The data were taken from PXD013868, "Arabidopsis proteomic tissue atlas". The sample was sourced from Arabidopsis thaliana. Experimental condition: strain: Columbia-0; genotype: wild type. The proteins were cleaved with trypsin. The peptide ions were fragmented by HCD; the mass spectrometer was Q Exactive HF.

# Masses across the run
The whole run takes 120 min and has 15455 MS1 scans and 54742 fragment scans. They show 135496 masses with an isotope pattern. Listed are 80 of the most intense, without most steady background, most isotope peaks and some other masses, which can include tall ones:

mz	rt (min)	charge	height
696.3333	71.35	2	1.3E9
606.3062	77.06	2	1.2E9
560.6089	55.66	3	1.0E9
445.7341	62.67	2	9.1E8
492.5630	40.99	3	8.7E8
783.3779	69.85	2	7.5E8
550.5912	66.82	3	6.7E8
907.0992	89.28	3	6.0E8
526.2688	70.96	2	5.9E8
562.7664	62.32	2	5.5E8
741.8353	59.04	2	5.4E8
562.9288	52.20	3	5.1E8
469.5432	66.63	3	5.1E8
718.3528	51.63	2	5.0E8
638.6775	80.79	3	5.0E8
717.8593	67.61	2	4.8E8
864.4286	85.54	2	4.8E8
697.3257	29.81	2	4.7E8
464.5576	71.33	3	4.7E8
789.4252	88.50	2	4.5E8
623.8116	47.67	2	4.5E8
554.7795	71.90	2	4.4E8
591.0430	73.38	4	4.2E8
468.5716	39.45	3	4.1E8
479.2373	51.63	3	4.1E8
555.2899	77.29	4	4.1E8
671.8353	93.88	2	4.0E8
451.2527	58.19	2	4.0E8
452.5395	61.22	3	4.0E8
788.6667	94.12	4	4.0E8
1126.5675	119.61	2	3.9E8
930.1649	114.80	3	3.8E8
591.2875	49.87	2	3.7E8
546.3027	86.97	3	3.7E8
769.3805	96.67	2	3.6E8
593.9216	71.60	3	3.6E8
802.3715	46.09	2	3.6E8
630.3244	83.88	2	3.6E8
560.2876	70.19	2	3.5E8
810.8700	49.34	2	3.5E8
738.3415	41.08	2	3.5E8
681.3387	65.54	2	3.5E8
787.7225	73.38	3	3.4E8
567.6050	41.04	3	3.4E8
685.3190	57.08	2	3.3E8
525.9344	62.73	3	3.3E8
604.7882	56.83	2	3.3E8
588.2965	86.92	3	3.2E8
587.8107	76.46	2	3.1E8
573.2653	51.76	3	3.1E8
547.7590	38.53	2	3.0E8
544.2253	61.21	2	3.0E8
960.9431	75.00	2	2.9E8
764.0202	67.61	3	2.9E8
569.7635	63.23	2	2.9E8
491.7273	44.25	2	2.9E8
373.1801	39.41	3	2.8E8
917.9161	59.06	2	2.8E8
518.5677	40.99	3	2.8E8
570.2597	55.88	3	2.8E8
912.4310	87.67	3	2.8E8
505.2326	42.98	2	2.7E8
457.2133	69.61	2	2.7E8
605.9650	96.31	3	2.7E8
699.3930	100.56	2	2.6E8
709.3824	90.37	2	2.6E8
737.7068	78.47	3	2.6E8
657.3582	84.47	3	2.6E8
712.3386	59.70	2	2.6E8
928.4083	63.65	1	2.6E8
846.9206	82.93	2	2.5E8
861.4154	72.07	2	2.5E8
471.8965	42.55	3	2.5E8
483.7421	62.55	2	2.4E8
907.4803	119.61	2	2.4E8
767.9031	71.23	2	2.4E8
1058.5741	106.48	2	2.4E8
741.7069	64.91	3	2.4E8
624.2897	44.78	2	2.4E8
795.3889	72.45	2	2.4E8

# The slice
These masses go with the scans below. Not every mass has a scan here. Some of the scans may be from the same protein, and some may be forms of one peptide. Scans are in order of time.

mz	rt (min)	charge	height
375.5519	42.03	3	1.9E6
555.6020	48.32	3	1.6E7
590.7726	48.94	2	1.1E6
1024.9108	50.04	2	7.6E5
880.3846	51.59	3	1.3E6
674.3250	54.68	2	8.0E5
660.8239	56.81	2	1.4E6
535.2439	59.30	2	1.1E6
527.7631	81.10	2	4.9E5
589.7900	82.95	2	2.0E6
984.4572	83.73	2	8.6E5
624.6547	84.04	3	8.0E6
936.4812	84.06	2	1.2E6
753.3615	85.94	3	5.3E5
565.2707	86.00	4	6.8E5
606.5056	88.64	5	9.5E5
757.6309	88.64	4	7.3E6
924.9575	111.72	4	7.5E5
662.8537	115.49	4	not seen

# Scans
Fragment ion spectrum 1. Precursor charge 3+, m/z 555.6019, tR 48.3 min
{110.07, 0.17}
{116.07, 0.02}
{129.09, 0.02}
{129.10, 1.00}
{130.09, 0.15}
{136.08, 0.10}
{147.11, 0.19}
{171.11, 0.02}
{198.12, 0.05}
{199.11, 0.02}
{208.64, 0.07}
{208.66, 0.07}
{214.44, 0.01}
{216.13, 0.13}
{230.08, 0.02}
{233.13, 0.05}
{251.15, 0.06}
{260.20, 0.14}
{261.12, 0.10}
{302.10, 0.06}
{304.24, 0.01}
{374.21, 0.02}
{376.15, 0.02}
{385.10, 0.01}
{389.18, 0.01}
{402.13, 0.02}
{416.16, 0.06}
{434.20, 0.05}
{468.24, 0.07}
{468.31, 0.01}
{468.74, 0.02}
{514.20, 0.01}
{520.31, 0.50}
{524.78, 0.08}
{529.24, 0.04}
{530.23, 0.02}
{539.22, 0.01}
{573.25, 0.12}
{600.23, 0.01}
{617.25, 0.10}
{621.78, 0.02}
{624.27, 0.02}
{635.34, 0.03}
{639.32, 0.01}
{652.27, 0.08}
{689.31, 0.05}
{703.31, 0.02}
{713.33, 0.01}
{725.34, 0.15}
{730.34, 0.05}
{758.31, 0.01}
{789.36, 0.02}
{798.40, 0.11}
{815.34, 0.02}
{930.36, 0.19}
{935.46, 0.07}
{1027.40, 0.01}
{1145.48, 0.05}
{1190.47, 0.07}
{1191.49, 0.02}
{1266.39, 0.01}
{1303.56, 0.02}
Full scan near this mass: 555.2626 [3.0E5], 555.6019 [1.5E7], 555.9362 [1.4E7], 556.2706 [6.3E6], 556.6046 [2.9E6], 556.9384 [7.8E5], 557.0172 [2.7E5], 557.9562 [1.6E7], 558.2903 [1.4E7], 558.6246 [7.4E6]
Sequence: SKGDNDLHYDPYIK
Reliability: 99%
Alternatives: n/a
Source protein: Acetyl-coenzyme A carboxylase carboxyl transferase subunit beta, chloroplastic (accD, P56765)
Assigned peaks: imm(H) = 110.07; y1-H2O = 129.10; y1-NH3 = 130.09; imm(Y) = 136.08; y1 = 147.11; b2-H2O = 198.12; b2-NH3 = 199.11; b2 = 216.13; DN internal = 230.08; PY-CO internal = 233.13; LH internal = 251.15; y2 = 260.20; PY internal = 261.12; PYI internal = 374.21; YDP internal = 376.15; GDND internal = 402.13; HYD internal = 416.16; b8²⁺ = 434.20; y7²⁺ = 468.24; y4 = 520.31; y8²⁺ = 524.78; DLHY internal = 529.24; b10²⁺ = 573.25; b6-NH3 = 600.23; b6 = 617.25; b11²⁺ = 621.78; y5 = 635.34; y10²⁺ = 639.32; b12²⁺ = 703.31; y12²⁺ = 725.34; b7 = 730.34; y6 = 798.40; y7 = 935.46; b10 = 1145.48

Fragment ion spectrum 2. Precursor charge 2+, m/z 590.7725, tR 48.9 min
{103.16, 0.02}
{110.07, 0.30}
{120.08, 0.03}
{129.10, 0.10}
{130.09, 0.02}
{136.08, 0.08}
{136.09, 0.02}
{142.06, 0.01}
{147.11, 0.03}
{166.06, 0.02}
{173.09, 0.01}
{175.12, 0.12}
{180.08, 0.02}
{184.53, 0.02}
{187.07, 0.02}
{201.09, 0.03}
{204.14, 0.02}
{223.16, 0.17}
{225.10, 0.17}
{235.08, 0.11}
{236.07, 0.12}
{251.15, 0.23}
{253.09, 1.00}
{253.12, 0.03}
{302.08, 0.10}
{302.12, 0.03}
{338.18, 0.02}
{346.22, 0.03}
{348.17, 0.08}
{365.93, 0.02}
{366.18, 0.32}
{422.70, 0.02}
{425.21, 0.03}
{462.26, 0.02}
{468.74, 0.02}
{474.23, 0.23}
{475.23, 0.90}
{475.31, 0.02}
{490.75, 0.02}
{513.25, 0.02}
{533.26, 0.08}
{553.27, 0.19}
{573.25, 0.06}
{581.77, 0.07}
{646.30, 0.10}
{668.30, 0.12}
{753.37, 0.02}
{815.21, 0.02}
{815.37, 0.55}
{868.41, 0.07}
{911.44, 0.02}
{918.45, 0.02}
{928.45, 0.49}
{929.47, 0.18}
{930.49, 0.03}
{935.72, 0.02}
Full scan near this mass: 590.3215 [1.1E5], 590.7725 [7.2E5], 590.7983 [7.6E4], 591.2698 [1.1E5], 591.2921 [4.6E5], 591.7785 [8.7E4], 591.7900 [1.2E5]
Sequence: DHLFDQSYR
Reliability: 99%
Alternatives: n/a
Source protein: 1-phosphatidylinositol-3-phosphate 5-kinase FAB1B (FAB1B, Q9LUM0)
Assigned peaks: imm(H) = 110.07; imm(F) = 120.08; imm(Y) = 136.08; y1 = 175.12; HL-CO internal = 223.16; a2 = 225.10; b2-H2O = 235.08; HL internal = 251.15; b2 = 253.09; y2 = 338.18; b3-H2O = 348.17; b3 = 366.18; y3 = 425.21; b4 = 513.25; y8²⁺ = 533.26; y4 = 553.27; prec-H2O²⁺ = 581.77; y5 = 668.30; y6 = 815.37; y7 = 928.45

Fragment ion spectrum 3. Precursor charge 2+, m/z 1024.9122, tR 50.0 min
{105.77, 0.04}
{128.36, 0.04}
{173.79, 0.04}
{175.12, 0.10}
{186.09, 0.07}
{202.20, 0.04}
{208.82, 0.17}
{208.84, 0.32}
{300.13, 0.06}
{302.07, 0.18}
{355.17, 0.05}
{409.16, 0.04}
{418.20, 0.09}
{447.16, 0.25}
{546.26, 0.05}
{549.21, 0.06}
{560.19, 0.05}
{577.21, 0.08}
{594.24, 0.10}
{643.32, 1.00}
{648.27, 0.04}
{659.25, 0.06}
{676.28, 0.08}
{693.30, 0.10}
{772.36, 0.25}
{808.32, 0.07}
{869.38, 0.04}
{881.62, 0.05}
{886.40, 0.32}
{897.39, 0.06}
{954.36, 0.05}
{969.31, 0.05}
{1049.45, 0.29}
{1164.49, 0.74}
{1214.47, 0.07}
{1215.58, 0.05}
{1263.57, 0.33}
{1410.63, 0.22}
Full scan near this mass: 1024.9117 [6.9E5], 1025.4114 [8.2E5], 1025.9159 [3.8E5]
Sequence: no confident match

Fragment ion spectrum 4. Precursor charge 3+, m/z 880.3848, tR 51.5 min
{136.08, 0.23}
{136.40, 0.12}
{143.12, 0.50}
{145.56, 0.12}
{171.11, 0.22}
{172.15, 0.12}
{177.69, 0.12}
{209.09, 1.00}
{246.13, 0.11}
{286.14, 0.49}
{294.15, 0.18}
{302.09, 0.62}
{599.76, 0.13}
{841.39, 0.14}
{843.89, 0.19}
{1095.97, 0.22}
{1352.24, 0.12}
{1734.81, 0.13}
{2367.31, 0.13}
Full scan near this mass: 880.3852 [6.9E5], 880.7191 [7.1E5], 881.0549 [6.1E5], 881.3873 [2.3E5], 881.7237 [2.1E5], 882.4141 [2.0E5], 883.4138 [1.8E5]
Sequence: GLDYSEM(+15.99)SVAYRPSHADATYDM(+15.99)K
Reliability: 60%
Alternatives: n/a
Source protein: Chorismate synthase, chloroplastic (EMB1144, P57720), if the peptide is right
Assigned peaks: imm(Y) = 136.08; a2 = 143.12; b2 = 171.11; b3 = 286.14; y2 = 294.15; y19²⁺ = 1095.97

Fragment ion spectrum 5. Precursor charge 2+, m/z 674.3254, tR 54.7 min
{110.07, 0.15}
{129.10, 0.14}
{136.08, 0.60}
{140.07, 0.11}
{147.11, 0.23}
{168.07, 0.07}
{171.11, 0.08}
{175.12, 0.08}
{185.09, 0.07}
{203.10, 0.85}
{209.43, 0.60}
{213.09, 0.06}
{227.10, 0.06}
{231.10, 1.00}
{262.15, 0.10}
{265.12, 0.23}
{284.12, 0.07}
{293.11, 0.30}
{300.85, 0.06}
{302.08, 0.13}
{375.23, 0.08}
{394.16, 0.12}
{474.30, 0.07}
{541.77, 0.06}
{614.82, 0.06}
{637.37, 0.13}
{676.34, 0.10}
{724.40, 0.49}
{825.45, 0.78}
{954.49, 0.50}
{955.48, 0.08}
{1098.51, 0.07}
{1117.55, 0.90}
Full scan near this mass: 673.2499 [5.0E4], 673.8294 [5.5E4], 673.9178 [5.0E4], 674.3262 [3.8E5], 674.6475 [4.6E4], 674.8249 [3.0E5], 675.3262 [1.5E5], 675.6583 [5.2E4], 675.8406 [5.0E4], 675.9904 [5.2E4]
Sequence: TEYETSYVISR
Reliability: 99%
Alternatives: n/a
Source protein: DUO pollen 3 (C24_LOCUS5343, A0A5S9WS93)
Assigned peaks: imm(Y) = 136.08; y1 = 175.12; a2 = 203.10; b2-H2O = 213.09; b2 = 231.10; y2 = 262.15; EY-CO internal = 265.12; EY internal = 293.11; y3 = 375.23; b3 = 394.16; y4 = 474.30; y5 = 637.37; y6 = 724.40; y7 = 825.45; y8 = 954.49; y9 = 1117.55

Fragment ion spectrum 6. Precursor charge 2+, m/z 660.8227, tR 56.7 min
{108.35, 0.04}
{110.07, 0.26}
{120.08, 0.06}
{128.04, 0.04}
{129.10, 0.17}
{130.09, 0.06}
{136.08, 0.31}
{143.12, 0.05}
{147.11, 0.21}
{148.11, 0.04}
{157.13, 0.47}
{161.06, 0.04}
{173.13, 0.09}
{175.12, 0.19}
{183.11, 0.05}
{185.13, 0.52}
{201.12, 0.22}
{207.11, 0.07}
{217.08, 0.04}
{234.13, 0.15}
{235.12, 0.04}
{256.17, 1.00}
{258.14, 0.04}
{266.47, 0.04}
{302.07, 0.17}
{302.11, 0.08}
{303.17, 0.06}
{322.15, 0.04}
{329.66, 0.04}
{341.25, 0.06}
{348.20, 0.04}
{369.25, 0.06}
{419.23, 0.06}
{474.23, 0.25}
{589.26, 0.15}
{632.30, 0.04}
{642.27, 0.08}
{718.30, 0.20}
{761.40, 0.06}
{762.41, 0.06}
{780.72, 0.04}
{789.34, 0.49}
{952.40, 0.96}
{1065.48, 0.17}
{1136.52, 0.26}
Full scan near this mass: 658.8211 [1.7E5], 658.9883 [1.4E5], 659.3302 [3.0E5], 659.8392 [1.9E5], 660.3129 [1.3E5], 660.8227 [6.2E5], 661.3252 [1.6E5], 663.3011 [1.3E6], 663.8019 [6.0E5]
Sequence: ALAIYAEDSPDR
Reliability: 99%
Alternatives: n/a
Source protein: Duplicated homeodomain-like superfamily protein (F11B9.1, Q9C773)
Assigned peaks: imm(Y) = 136.08; a2 = 157.13; y1 = 175.12; b2 = 185.13; b3 = 256.17; a4 = 341.25; b4 = 369.25; AIYA internal = 419.23; y4 = 474.23; y5 = 589.26; y6 = 718.30; y7 = 789.34; y8 = 952.40; y9 = 1065.48; y10 = 1136.52

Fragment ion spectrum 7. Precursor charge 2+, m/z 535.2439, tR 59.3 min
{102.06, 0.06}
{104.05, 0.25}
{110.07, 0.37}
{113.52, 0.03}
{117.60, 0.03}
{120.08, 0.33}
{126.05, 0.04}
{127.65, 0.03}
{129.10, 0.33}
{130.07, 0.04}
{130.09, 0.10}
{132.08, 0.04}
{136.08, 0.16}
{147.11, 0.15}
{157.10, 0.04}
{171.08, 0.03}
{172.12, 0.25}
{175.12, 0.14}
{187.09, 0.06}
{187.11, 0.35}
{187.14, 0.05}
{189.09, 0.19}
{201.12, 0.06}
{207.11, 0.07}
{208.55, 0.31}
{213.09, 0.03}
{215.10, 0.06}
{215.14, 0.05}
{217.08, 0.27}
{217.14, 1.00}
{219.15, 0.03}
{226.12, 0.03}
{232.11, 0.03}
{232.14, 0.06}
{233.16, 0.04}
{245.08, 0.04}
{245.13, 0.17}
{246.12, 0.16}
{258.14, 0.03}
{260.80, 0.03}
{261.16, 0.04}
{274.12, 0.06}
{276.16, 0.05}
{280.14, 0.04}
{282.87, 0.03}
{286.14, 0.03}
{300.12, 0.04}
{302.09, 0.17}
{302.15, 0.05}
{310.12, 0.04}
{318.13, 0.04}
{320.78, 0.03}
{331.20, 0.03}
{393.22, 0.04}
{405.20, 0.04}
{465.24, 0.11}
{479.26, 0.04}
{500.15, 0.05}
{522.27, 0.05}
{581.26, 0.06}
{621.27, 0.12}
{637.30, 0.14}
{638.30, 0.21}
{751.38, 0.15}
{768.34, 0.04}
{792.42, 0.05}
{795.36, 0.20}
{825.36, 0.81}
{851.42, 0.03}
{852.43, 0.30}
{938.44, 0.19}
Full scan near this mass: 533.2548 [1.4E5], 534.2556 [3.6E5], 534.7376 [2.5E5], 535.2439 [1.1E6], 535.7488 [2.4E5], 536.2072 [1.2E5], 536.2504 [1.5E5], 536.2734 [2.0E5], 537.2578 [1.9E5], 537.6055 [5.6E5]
Sequence: MLGFSEEEK
Reliability: 90%
Alternatives: n/a
Source protein: Golgin candidate 4 (GC4, Q8VYU6)
Assigned peaks: imm(E) = 102.06; imm(M) = 104.05; imm(F) = 120.08; y1-H2O = 129.10; y1-NH3 = 130.09; y1 = 147.11; a2 = 217.14; b2 = 245.13; y2-H2O = 258.14; y2 = 276.16; b3 = 302.15; y3 = 405.20; y5 = 621.27; y6 = 768.34; y7 = 825.36; y8 = 938.44
Likely also present: SETLDEAFR, charge 2, m/z 534.25; its peaks: y1 = 175.12; b2 = 217.08; y3 = 393.22; y4 = 522.27; y5 = 637.30; y7 = 851.42

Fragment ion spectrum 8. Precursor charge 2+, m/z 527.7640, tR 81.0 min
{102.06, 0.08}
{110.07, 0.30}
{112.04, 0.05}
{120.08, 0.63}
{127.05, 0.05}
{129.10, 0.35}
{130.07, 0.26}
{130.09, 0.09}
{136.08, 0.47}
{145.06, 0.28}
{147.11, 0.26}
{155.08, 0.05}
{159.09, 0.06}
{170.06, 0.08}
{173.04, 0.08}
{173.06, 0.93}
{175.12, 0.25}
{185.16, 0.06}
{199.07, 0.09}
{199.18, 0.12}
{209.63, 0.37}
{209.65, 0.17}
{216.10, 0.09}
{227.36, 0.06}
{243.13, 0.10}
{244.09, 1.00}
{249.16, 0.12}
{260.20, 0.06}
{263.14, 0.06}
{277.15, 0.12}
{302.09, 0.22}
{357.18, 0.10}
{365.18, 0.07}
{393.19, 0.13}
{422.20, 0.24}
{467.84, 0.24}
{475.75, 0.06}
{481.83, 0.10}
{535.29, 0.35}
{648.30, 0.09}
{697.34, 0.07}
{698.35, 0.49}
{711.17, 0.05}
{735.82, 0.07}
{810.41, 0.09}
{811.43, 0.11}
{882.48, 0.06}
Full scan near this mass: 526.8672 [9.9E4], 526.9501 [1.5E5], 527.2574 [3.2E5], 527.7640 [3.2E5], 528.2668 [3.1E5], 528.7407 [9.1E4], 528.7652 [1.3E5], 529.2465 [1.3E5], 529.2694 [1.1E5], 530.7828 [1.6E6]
Sequence: DGALYLGW(+31.99)K
Reliability: 90%
Alternatives: n/a
Source protein: Scarecrow-like protein 5 (SCL5, Q8H125)
Assigned peaks: y1-H2O = 129.10; y1-NH3 = 130.09; imm(Y) = 136.08; a2 = 145.06; y1 = 147.11; imm(W) = 159.09; b2 = 173.06; a3 = 216.10; b3 = 244.09; LY-CO internal = 249.16; LY internal = 277.15; b4 = 357.18; y2 = 365.18; y3 = 422.20; y4 = 535.29; y5 = 698.35; y6 = 811.43; y7 = 882.48

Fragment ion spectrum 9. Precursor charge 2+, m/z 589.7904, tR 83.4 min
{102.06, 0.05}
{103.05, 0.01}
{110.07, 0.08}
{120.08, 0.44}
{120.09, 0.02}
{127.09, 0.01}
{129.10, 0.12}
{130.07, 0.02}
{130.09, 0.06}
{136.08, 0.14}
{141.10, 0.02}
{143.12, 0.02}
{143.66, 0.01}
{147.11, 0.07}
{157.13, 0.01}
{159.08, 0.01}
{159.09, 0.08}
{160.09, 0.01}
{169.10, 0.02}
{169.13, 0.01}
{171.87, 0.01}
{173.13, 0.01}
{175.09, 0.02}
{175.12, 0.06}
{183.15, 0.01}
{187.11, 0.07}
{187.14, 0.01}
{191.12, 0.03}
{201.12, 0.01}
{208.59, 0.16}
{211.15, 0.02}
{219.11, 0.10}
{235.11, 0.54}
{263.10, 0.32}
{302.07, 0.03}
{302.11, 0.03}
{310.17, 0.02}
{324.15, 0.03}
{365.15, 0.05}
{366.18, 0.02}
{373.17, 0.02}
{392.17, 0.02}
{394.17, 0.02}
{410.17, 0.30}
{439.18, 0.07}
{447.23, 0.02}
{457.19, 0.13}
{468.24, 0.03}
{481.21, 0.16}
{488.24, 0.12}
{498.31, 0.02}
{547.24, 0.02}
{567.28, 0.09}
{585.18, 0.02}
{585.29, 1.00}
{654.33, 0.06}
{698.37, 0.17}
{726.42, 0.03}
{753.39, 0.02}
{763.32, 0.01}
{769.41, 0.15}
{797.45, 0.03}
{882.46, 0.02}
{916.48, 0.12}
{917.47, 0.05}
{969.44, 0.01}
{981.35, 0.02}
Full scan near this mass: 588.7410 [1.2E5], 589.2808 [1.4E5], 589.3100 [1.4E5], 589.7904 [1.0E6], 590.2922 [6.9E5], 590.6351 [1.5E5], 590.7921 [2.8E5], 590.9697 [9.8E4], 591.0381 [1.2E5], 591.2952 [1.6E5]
Sequence: DFFALPPEDK
Reliability: 99%
Alternatives: n/a
Source protein: Naringenin,2-oxoglutarate 3-dioxygenase (F3H, Q9S818)
Assigned peaks: imm(E) = 102.06; imm(F) = 120.08; y1-H2O = 129.10; y1-NH3 = 130.09; y1 = 147.11; LP-CO internal = 183.15; FA-CO internal = 191.12; LP internal = 211.15; FA internal = 219.11; a2 = 235.11; b2 = 263.10; PPE internal = 324.15; FFA internal = 366.18; y3-H2O = 373.17; b3 = 410.17; PPED internal = 439.18; b4 = 481.21; y4 = 488.24; y5-H2O = 567.28; y5 = 585.29; y6 = 698.37; y7 = 769.41; y8 = 916.48

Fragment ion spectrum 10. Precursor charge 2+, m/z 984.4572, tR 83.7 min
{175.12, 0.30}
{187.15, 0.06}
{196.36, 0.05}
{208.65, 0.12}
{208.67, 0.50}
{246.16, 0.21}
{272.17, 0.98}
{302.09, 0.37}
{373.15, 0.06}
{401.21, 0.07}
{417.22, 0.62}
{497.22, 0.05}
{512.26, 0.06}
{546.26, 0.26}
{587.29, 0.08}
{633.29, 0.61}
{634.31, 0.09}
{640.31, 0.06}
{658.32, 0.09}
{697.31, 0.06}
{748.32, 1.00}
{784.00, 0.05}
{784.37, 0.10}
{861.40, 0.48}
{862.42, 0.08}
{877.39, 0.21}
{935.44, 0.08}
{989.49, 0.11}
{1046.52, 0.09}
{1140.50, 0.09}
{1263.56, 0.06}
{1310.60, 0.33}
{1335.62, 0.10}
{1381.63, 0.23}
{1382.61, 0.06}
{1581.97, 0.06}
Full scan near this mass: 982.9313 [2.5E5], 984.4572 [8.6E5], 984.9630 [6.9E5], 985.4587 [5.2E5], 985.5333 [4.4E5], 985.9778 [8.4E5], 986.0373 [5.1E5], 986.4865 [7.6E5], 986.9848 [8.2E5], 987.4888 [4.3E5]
Sequence: TLGEWAGLC(+47.98)KIDSEGNAR
Reliability: 90%
Alternatives: n/a
Source protein: Small ribosomal subunit protein eS12z (RPS12A, Q9S9P1) (or a close relative)
Assigned peaks: y1 = 175.12; a2 = 187.15; y2 = 246.16; GEW internal = 373.15; b4 = 401.21; y4 = 417.22; y5 = 546.26; b5 = 587.29; y6 = 633.29; b6-H2O = 640.31; b6 = 658.32; y7 = 748.32; y14²⁺ = 784.37; y8 = 861.40; y16²⁺ = 877.39; y9 = 989.49; y10 = 1140.50; y12 = 1310.60; b12 = 1335.62; y13 = 1381.63

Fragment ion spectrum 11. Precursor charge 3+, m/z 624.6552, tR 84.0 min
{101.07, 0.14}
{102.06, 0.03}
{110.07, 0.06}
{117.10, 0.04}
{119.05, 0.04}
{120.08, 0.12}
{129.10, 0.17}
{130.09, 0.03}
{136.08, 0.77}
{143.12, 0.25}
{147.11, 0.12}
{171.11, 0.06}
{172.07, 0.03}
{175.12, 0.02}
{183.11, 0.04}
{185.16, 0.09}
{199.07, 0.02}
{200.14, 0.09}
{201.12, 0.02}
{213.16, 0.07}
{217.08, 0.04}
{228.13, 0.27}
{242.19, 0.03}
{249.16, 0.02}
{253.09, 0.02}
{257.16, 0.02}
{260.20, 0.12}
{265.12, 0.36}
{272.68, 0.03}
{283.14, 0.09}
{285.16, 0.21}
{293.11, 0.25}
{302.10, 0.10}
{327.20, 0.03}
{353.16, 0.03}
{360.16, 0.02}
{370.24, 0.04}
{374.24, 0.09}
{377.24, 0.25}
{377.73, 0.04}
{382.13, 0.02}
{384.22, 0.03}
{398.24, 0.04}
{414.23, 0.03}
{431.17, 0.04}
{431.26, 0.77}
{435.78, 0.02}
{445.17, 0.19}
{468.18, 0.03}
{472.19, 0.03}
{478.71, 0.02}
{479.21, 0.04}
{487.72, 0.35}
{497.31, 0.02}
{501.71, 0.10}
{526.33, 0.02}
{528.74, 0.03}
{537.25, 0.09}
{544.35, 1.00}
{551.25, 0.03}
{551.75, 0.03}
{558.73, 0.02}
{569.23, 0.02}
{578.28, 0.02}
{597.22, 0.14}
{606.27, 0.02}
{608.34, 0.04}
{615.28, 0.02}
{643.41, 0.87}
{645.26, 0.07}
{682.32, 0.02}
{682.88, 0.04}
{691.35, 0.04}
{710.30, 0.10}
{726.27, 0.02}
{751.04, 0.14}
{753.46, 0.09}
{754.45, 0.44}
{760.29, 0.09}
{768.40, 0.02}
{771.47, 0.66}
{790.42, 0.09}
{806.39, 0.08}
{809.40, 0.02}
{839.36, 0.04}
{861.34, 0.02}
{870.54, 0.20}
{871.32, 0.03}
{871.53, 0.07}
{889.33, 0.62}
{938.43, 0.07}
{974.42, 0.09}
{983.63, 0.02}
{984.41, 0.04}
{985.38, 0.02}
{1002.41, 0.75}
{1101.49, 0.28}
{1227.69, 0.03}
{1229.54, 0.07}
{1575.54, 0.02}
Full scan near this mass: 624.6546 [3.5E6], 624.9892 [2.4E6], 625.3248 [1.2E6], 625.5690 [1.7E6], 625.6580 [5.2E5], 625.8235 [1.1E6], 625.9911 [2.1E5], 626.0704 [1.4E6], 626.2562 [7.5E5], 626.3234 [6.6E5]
Sequence: YESQHDEIVQVIGNLK
Reliability: 99%
Alternatives: n/a
Source protein: hypothetical protein (At1g51580, A0A178WDD2)
Assigned peaks: imm(Q) = 101.07; imm(E) = 102.06; imm(H) = 110.07; y1-H2O = 129.10; y1-NH3 = 130.09; imm(Y) = 136.08; IG-CO internal = 143.12; y1 = 147.11; IG internal = 171.11; GN internal = 172.07; IV-CO internal = 185.16; ES-H2O internal = 199.07; VQ-CO internal = 200.14; IV internal = 213.16; ES internal = 217.08; VQ internal = 228.13; y2-H2O = 242.19; HD internal = 253.09; y2 = 260.20; a2 = 265.12; y5²⁺ = 272.68; IGN internal = 285.16; b2 = 293.11; VQV internal = 327.20; SQH internal = 353.16; y3 = 374.24; y7-NH3²⁺ = 377.73; HDE internal = 382.13; VIGN internal = 384.22; QVIG internal = 398.24; y4-NH3 = 414.23; y4 = 431.26; y8²⁺ = 435.78; b7²⁺ = 445.17; SQHD internal = 468.18; b8²⁺ = 501.71; y5 = 544.35; b9²⁺ = 551.25; b9²⁺ isotope = 551.75; b10-H2O²⁺ = 606.27; b10²⁺ = 615.28; y6 = 643.41; b5 = 645.26; y12²⁺ = 682.88; y7-NH3 = 754.45; b6 = 760.29; y7 = 771.47; y14²⁺ = 790.42; a7 = 861.34; y8 = 870.54; b7-H2O = 871.32; b7 = 889.33; a8 = 974.42; y9 = 983.63; b8-H2O = 984.41; b8-NH3 = 985.38; b8 = 1002.41; b9 = 1101.49; y11 = 1227.69; b10 = 1229.54

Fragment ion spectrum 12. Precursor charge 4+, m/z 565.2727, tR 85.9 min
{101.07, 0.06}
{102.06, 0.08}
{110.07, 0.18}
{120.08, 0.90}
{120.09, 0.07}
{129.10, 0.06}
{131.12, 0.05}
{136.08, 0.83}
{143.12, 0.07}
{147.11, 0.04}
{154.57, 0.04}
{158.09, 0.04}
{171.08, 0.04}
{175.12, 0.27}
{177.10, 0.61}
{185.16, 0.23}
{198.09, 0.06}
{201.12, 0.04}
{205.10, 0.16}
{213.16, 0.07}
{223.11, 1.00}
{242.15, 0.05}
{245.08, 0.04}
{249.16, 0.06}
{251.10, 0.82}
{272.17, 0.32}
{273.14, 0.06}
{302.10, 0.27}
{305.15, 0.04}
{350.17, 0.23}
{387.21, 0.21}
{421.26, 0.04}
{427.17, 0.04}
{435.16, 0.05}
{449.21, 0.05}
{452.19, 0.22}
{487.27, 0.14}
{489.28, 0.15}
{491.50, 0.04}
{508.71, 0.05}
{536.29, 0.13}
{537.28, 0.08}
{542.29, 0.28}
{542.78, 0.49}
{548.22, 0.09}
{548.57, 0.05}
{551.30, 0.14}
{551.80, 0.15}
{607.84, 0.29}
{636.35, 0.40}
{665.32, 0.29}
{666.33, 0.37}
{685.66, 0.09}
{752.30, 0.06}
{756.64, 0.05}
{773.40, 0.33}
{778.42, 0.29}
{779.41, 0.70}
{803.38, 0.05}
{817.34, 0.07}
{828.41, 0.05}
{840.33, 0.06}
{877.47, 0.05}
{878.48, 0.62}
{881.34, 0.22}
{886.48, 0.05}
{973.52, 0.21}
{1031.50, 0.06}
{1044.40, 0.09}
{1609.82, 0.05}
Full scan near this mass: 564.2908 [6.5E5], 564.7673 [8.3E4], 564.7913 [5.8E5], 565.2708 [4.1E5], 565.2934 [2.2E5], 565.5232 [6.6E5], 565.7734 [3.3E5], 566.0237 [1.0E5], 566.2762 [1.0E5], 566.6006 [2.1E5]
Sequence: GFM(+15.99)REDEYLQSLHFNSLR
Reliability: 99%
Alternatives: n/a
Source protein: ATP sulfurylase 2 (APS2, Q43870)
Assigned peaks: imm(Q) = 101.07; imm(E) = 102.06; imm(H) = 110.07; imm(F) = 120.08; imm(Y) = 136.08; y1-NH3 = 158.09; y1 = 175.12; a2 = 177.10; SL internal = 201.12; b2 = 205.10; LQ internal = 242.15; ED internal = 245.08; y6²⁺ = 387.21; y8²⁺ = 487.27; y4 = 489.28; y9-H2O²⁺ = 542.29; y9-NH3²⁺ = 542.78; y9²⁺ = 551.30; y9²⁺ isotope = 551.80; y10²⁺ = 607.84; y5 = 636.35; b6 = 752.30; y6 = 773.40; b7-CH4SO = 817.34; b7 = 881.34; y7 = 886.48; y8 = 973.52; b8 = 1044.40

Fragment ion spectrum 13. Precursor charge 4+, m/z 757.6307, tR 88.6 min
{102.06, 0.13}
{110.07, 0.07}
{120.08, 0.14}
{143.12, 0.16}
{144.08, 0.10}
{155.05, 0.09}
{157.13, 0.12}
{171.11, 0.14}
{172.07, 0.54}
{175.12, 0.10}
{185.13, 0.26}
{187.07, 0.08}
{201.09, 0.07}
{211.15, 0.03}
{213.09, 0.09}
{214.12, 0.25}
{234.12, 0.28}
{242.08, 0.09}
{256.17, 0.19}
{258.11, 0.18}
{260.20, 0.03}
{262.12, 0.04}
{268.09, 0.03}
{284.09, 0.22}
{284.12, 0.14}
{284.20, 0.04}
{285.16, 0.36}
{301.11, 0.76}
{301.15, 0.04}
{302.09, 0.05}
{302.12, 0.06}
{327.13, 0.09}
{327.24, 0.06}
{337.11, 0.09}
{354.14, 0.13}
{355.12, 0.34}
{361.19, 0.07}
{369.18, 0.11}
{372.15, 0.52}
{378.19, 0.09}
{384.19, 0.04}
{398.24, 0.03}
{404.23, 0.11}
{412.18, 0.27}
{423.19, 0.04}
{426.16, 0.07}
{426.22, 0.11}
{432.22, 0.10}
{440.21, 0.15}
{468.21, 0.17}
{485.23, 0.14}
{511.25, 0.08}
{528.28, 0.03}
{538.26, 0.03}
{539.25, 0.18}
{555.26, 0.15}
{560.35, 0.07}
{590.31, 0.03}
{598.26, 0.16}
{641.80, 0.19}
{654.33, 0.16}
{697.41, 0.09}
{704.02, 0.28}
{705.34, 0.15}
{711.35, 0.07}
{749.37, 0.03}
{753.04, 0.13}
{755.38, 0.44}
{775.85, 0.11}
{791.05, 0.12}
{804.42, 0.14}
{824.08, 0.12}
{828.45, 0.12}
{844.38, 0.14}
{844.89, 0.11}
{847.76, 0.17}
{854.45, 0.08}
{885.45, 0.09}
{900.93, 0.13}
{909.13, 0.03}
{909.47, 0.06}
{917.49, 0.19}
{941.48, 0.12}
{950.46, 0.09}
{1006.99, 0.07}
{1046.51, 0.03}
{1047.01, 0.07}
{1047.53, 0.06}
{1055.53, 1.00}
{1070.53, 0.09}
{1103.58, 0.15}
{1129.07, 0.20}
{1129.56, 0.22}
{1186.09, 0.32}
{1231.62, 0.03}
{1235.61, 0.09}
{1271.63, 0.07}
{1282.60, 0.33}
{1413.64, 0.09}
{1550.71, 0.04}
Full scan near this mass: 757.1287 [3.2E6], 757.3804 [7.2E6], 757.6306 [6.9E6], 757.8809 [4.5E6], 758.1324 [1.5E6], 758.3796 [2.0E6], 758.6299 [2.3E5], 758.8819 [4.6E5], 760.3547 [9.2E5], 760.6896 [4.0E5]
Sequence: NGEALAVNFPLVLHHMPDESVTVENHR picked at isotope +2
Reliability: 99%
Alternatives: n/a
Source protein: Scarecrow-like protein 5 (SCL5, Q8H125)
Assigned peaks: imm(E) = 102.06; imm(H) = 110.07; imm(F) = 120.08; AV-CO internal = 143.12; a2 = 144.08; b2-NH3 = 155.05; AL-CO internal = 157.13; AV internal = 171.11; b2 = 172.07; y1 = 175.12; AL internal = 185.13; GE internal = 187.07; EA internal = 201.09; PL internal = 211.15; PD internal = 213.09; VN internal = 214.12; NF-CO internal = 234.12; ALA internal = 256.17; GEA internal = 258.11; NF internal = 262.12; b3-NH3 = 284.09; LAV internal = 284.20; AVN internal = 285.16; b3 = 301.11; b4-H2O = 354.14; b4-NH3 = 355.12; VNF internal = 361.19; b4 = 372.15; y6²⁺ = 378.19; LAVN internal = 398.24; y3 = 426.22; AVNF internal = 432.22; b5-NH3 = 468.21; b5 = 485.23; b6-H2O = 538.26; b6-NH3 = 539.25; y4 = 555.26; PLVLH internal = 560.35; y11²⁺ = 641.80; y5 = 654.33; PLVLHH internal = 697.41; y18³⁺ = 704.02; y19³⁺ = 753.04; y6 = 755.38; y13²⁺ = 775.85; y20³⁺ = 791.05; y21³⁺ = 824.08; y14²⁺ = 844.38; y22³⁺ = 847.76; y7 = 854.45; y23³⁺ = 885.45; y15²⁺ = 900.93; y24³⁺ = 909.13; y24³⁺ isotope = 909.47; y8 = 941.48; y16²⁺ = 950.46; y17²⁺ = 1006.99; y18-H2O²⁺ = 1046.51; y18-NH3²⁺ = 1047.01; y18²⁺ = 1055.53; y9 = 1070.53; y19²⁺ = 1129.07; y20²⁺ = 1186.09; y21²⁺ = 1235.61; y11 = 1282.60; y12 = 1413.64; y13 = 1550.71

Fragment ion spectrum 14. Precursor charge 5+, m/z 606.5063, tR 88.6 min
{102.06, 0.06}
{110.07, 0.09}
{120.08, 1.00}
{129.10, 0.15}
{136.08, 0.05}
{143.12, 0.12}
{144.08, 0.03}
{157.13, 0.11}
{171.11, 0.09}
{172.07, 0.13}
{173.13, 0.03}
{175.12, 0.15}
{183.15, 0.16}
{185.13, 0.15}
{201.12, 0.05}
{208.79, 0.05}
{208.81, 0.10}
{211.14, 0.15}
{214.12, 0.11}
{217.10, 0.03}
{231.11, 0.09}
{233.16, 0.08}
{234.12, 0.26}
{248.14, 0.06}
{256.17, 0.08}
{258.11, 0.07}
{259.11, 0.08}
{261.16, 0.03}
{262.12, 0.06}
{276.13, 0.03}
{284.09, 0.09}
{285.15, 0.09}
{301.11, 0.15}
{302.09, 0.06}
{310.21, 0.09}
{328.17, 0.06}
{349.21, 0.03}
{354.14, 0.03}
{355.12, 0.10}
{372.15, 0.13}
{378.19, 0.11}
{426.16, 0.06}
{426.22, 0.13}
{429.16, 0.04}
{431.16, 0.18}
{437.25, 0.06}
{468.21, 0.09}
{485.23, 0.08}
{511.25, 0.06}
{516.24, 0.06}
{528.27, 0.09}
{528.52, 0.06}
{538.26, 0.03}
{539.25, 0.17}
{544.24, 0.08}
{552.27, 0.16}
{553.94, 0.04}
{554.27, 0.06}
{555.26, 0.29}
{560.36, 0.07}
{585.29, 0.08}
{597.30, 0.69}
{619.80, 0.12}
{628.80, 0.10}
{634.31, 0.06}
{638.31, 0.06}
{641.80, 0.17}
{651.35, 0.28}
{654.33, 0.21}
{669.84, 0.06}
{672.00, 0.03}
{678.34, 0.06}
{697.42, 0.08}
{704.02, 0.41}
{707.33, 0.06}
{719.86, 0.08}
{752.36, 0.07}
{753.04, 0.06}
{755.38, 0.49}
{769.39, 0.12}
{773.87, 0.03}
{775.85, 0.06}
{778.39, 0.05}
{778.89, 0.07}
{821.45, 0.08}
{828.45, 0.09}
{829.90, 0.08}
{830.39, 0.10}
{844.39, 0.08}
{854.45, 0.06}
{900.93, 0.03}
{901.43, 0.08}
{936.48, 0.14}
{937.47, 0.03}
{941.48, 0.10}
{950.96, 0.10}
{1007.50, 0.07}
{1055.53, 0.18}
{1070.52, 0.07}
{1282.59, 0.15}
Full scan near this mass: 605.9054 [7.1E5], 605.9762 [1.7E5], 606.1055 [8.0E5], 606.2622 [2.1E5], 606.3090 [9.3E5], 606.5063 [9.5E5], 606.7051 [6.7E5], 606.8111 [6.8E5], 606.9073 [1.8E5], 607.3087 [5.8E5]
Sequence: NGEALAVNFPLVLHHMPDESVTVENHR picked at isotope +3
Reliability: 98%
Alternatives: n/a
Source protein: Scarecrow-like protein 5 (SCL5, Q8H125)
Assigned peaks: imm(E) = 102.06; imm(H) = 110.07; imm(F) = 120.08; AV-CO internal = 143.12; a2 = 144.08; AL-CO internal = 157.13; AV internal = 171.11; b2 = 172.07; VT-CO internal = 173.13; y1 = 175.12; PL-CO internal = 183.15; AL internal = 185.13; VT internal = 201.12; PL internal = 211.14; VN internal = 214.12; NF-CO internal = 234.12; ALA internal = 256.17; GEA internal = 258.11; NF internal = 262.12; b3-NH3 = 284.09; AVN internal = 285.15; b3 = 301.11; PLV internal = 310.21; b4-H2O = 354.14; b4-NH3 = 355.12; b4 = 372.15; y6²⁺ = 378.19; y3 = 426.22; PDES internal = 429.16; b5-NH3 = 468.21; b5 = 485.23; b6-H2O = 538.26; b6-NH3 = 539.25; y4 = 555.26; PLVLH internal = 560.36; b7-NH3 = 638.31; y11²⁺ = 641.80; y5 = 654.33; PLVLHH internal = 697.42; y18³⁺ = 704.02; y12²⁺ = 707.33; b8-NH3 = 752.36; y19³⁺ = 753.04; y6 = 755.38; b8 = 769.39; y13²⁺ = 775.85; y14²⁺ = 844.39; y7 = 854.45; y15²⁺ = 900.93; y15²⁺ isotope = 901.43; y8 = 941.48; y18²⁺ = 1055.53; y9 = 1070.52; y11 = 1282.59

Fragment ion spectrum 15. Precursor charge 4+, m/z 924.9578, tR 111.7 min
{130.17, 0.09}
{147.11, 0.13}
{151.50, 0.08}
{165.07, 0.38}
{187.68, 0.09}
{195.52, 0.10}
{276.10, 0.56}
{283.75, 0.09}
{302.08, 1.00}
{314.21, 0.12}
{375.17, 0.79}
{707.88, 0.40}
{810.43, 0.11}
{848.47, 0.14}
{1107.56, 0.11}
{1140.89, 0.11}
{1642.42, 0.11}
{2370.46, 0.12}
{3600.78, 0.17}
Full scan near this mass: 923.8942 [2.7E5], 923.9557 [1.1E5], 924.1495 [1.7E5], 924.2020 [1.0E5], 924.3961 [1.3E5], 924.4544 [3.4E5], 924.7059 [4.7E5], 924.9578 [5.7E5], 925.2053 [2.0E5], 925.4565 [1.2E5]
Sequence: M(+15.99)QVSSDSDISDLDSLKFDAPLPSHMQLSFNLLK picked at isotope +2
Reliability: 60%
Alternatives: n/a
Source protein: RNA pseudouridine synthase 4, mitochondrial (At3g19440, Q9LT72), if the peptide is right
Assigned peaks: y1 = 147.11; b2 = 276.10; b3 = 375.17; y12²⁺ = 707.88; y15²⁺ = 848.47; y30³⁺ = 1107.56

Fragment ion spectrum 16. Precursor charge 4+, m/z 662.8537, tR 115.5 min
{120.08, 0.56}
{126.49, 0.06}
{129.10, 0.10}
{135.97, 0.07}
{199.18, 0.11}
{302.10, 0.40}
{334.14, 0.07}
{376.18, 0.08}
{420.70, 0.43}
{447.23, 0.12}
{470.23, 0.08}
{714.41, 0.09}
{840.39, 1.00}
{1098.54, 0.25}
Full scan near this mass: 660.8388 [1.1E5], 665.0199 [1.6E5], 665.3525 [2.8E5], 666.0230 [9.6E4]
Sequence: QKLTGSVLSSFLDFALVPGSEAHSR picked at isotope +2
Reliability: 60%
Alternatives: n/a
Source protein: 26S proteasome non-ATPase regulatory subunit 3 homolog A (RPN3A, Q9LNU4), if the peptide is right
Assigned peaks: b2-H2O²⁺ = 120.08; DFA internal = 334.14; FLD internal = 376.18; y8²⁺ = 420.70; y9²⁺ = 470.23; b7 = 714.41; y8 = 840.39

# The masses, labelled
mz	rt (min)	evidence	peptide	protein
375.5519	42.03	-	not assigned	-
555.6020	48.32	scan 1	SKGDNDLHYDPYIK	accD
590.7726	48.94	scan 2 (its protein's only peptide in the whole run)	DHLFDQSYR	FAB1B (rests on one peptide)
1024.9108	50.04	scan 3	not assigned	-
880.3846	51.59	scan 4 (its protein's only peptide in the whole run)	GLDYSEM(+15.99)SVAYRPSHADATYDM(+15.99)K (uncertain)	EMB1144, if the peptide is right (rests on one peptide)
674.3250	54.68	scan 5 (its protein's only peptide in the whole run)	TEYETSYVISR	DUO pollen 3 (A0A5S9WS93) (rests on one peptide)
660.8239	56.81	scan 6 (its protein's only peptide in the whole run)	ALAIYAEDSPDR	F11B9.1 (rests on one peptide)
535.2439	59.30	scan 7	MLGFSEEEK	GC4
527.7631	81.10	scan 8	DGALYLGW(+31.99)K	SCL5
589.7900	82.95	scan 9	DFFALPPEDK	F3H
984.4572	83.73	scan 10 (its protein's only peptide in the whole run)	TLGEWAGLC(+47.98)KIDSEGNAR	RPS12A (or a close relative) (rests on one peptide)
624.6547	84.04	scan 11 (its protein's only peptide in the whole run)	YESQHDEIVQVIGNLK	hypothetical protein (A0A178WDD2) (rests on one peptide)
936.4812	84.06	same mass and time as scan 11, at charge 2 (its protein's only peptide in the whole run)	YESQHDEIVQVIGNLK	hypothetical protein (A0A178WDD2) (rests on one peptide)
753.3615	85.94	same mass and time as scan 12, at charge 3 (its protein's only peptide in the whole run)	GFM(+15.99)REDEYLQSLHFNSLR	APS2 (rests on one peptide)
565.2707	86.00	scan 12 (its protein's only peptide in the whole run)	GFM(+15.99)REDEYLQSLHFNSLR	APS2 (rests on one peptide)
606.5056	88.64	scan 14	NGEALAVNFPLVLHHMPDESVTVENHR picked at isotope +3	SCL5
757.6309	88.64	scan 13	NGEALAVNFPLVLHHMPDESVTVENHR picked at isotope +2	SCL5
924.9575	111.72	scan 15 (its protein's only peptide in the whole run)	M(+15.99)QVSSDSDISDLDSLKFDAPLPSHMQLSFNLLK picked at isotope +2 (uncertain)	At3g19440, if the peptide is right (rests on one peptide)
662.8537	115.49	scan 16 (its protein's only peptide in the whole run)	QKLTGSVLSSFLDFALVPGSEAHSR picked at isotope +2 (uncertain)	RPN3A, if the peptide is right (rests on one peptide)

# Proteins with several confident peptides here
- Scans 8, 13 and 14: 2 peptides of Scarecrow-like protein 5 (SCL5, Q8H125). These scans cover residues 422-448 and 578-586 of its 597 residues.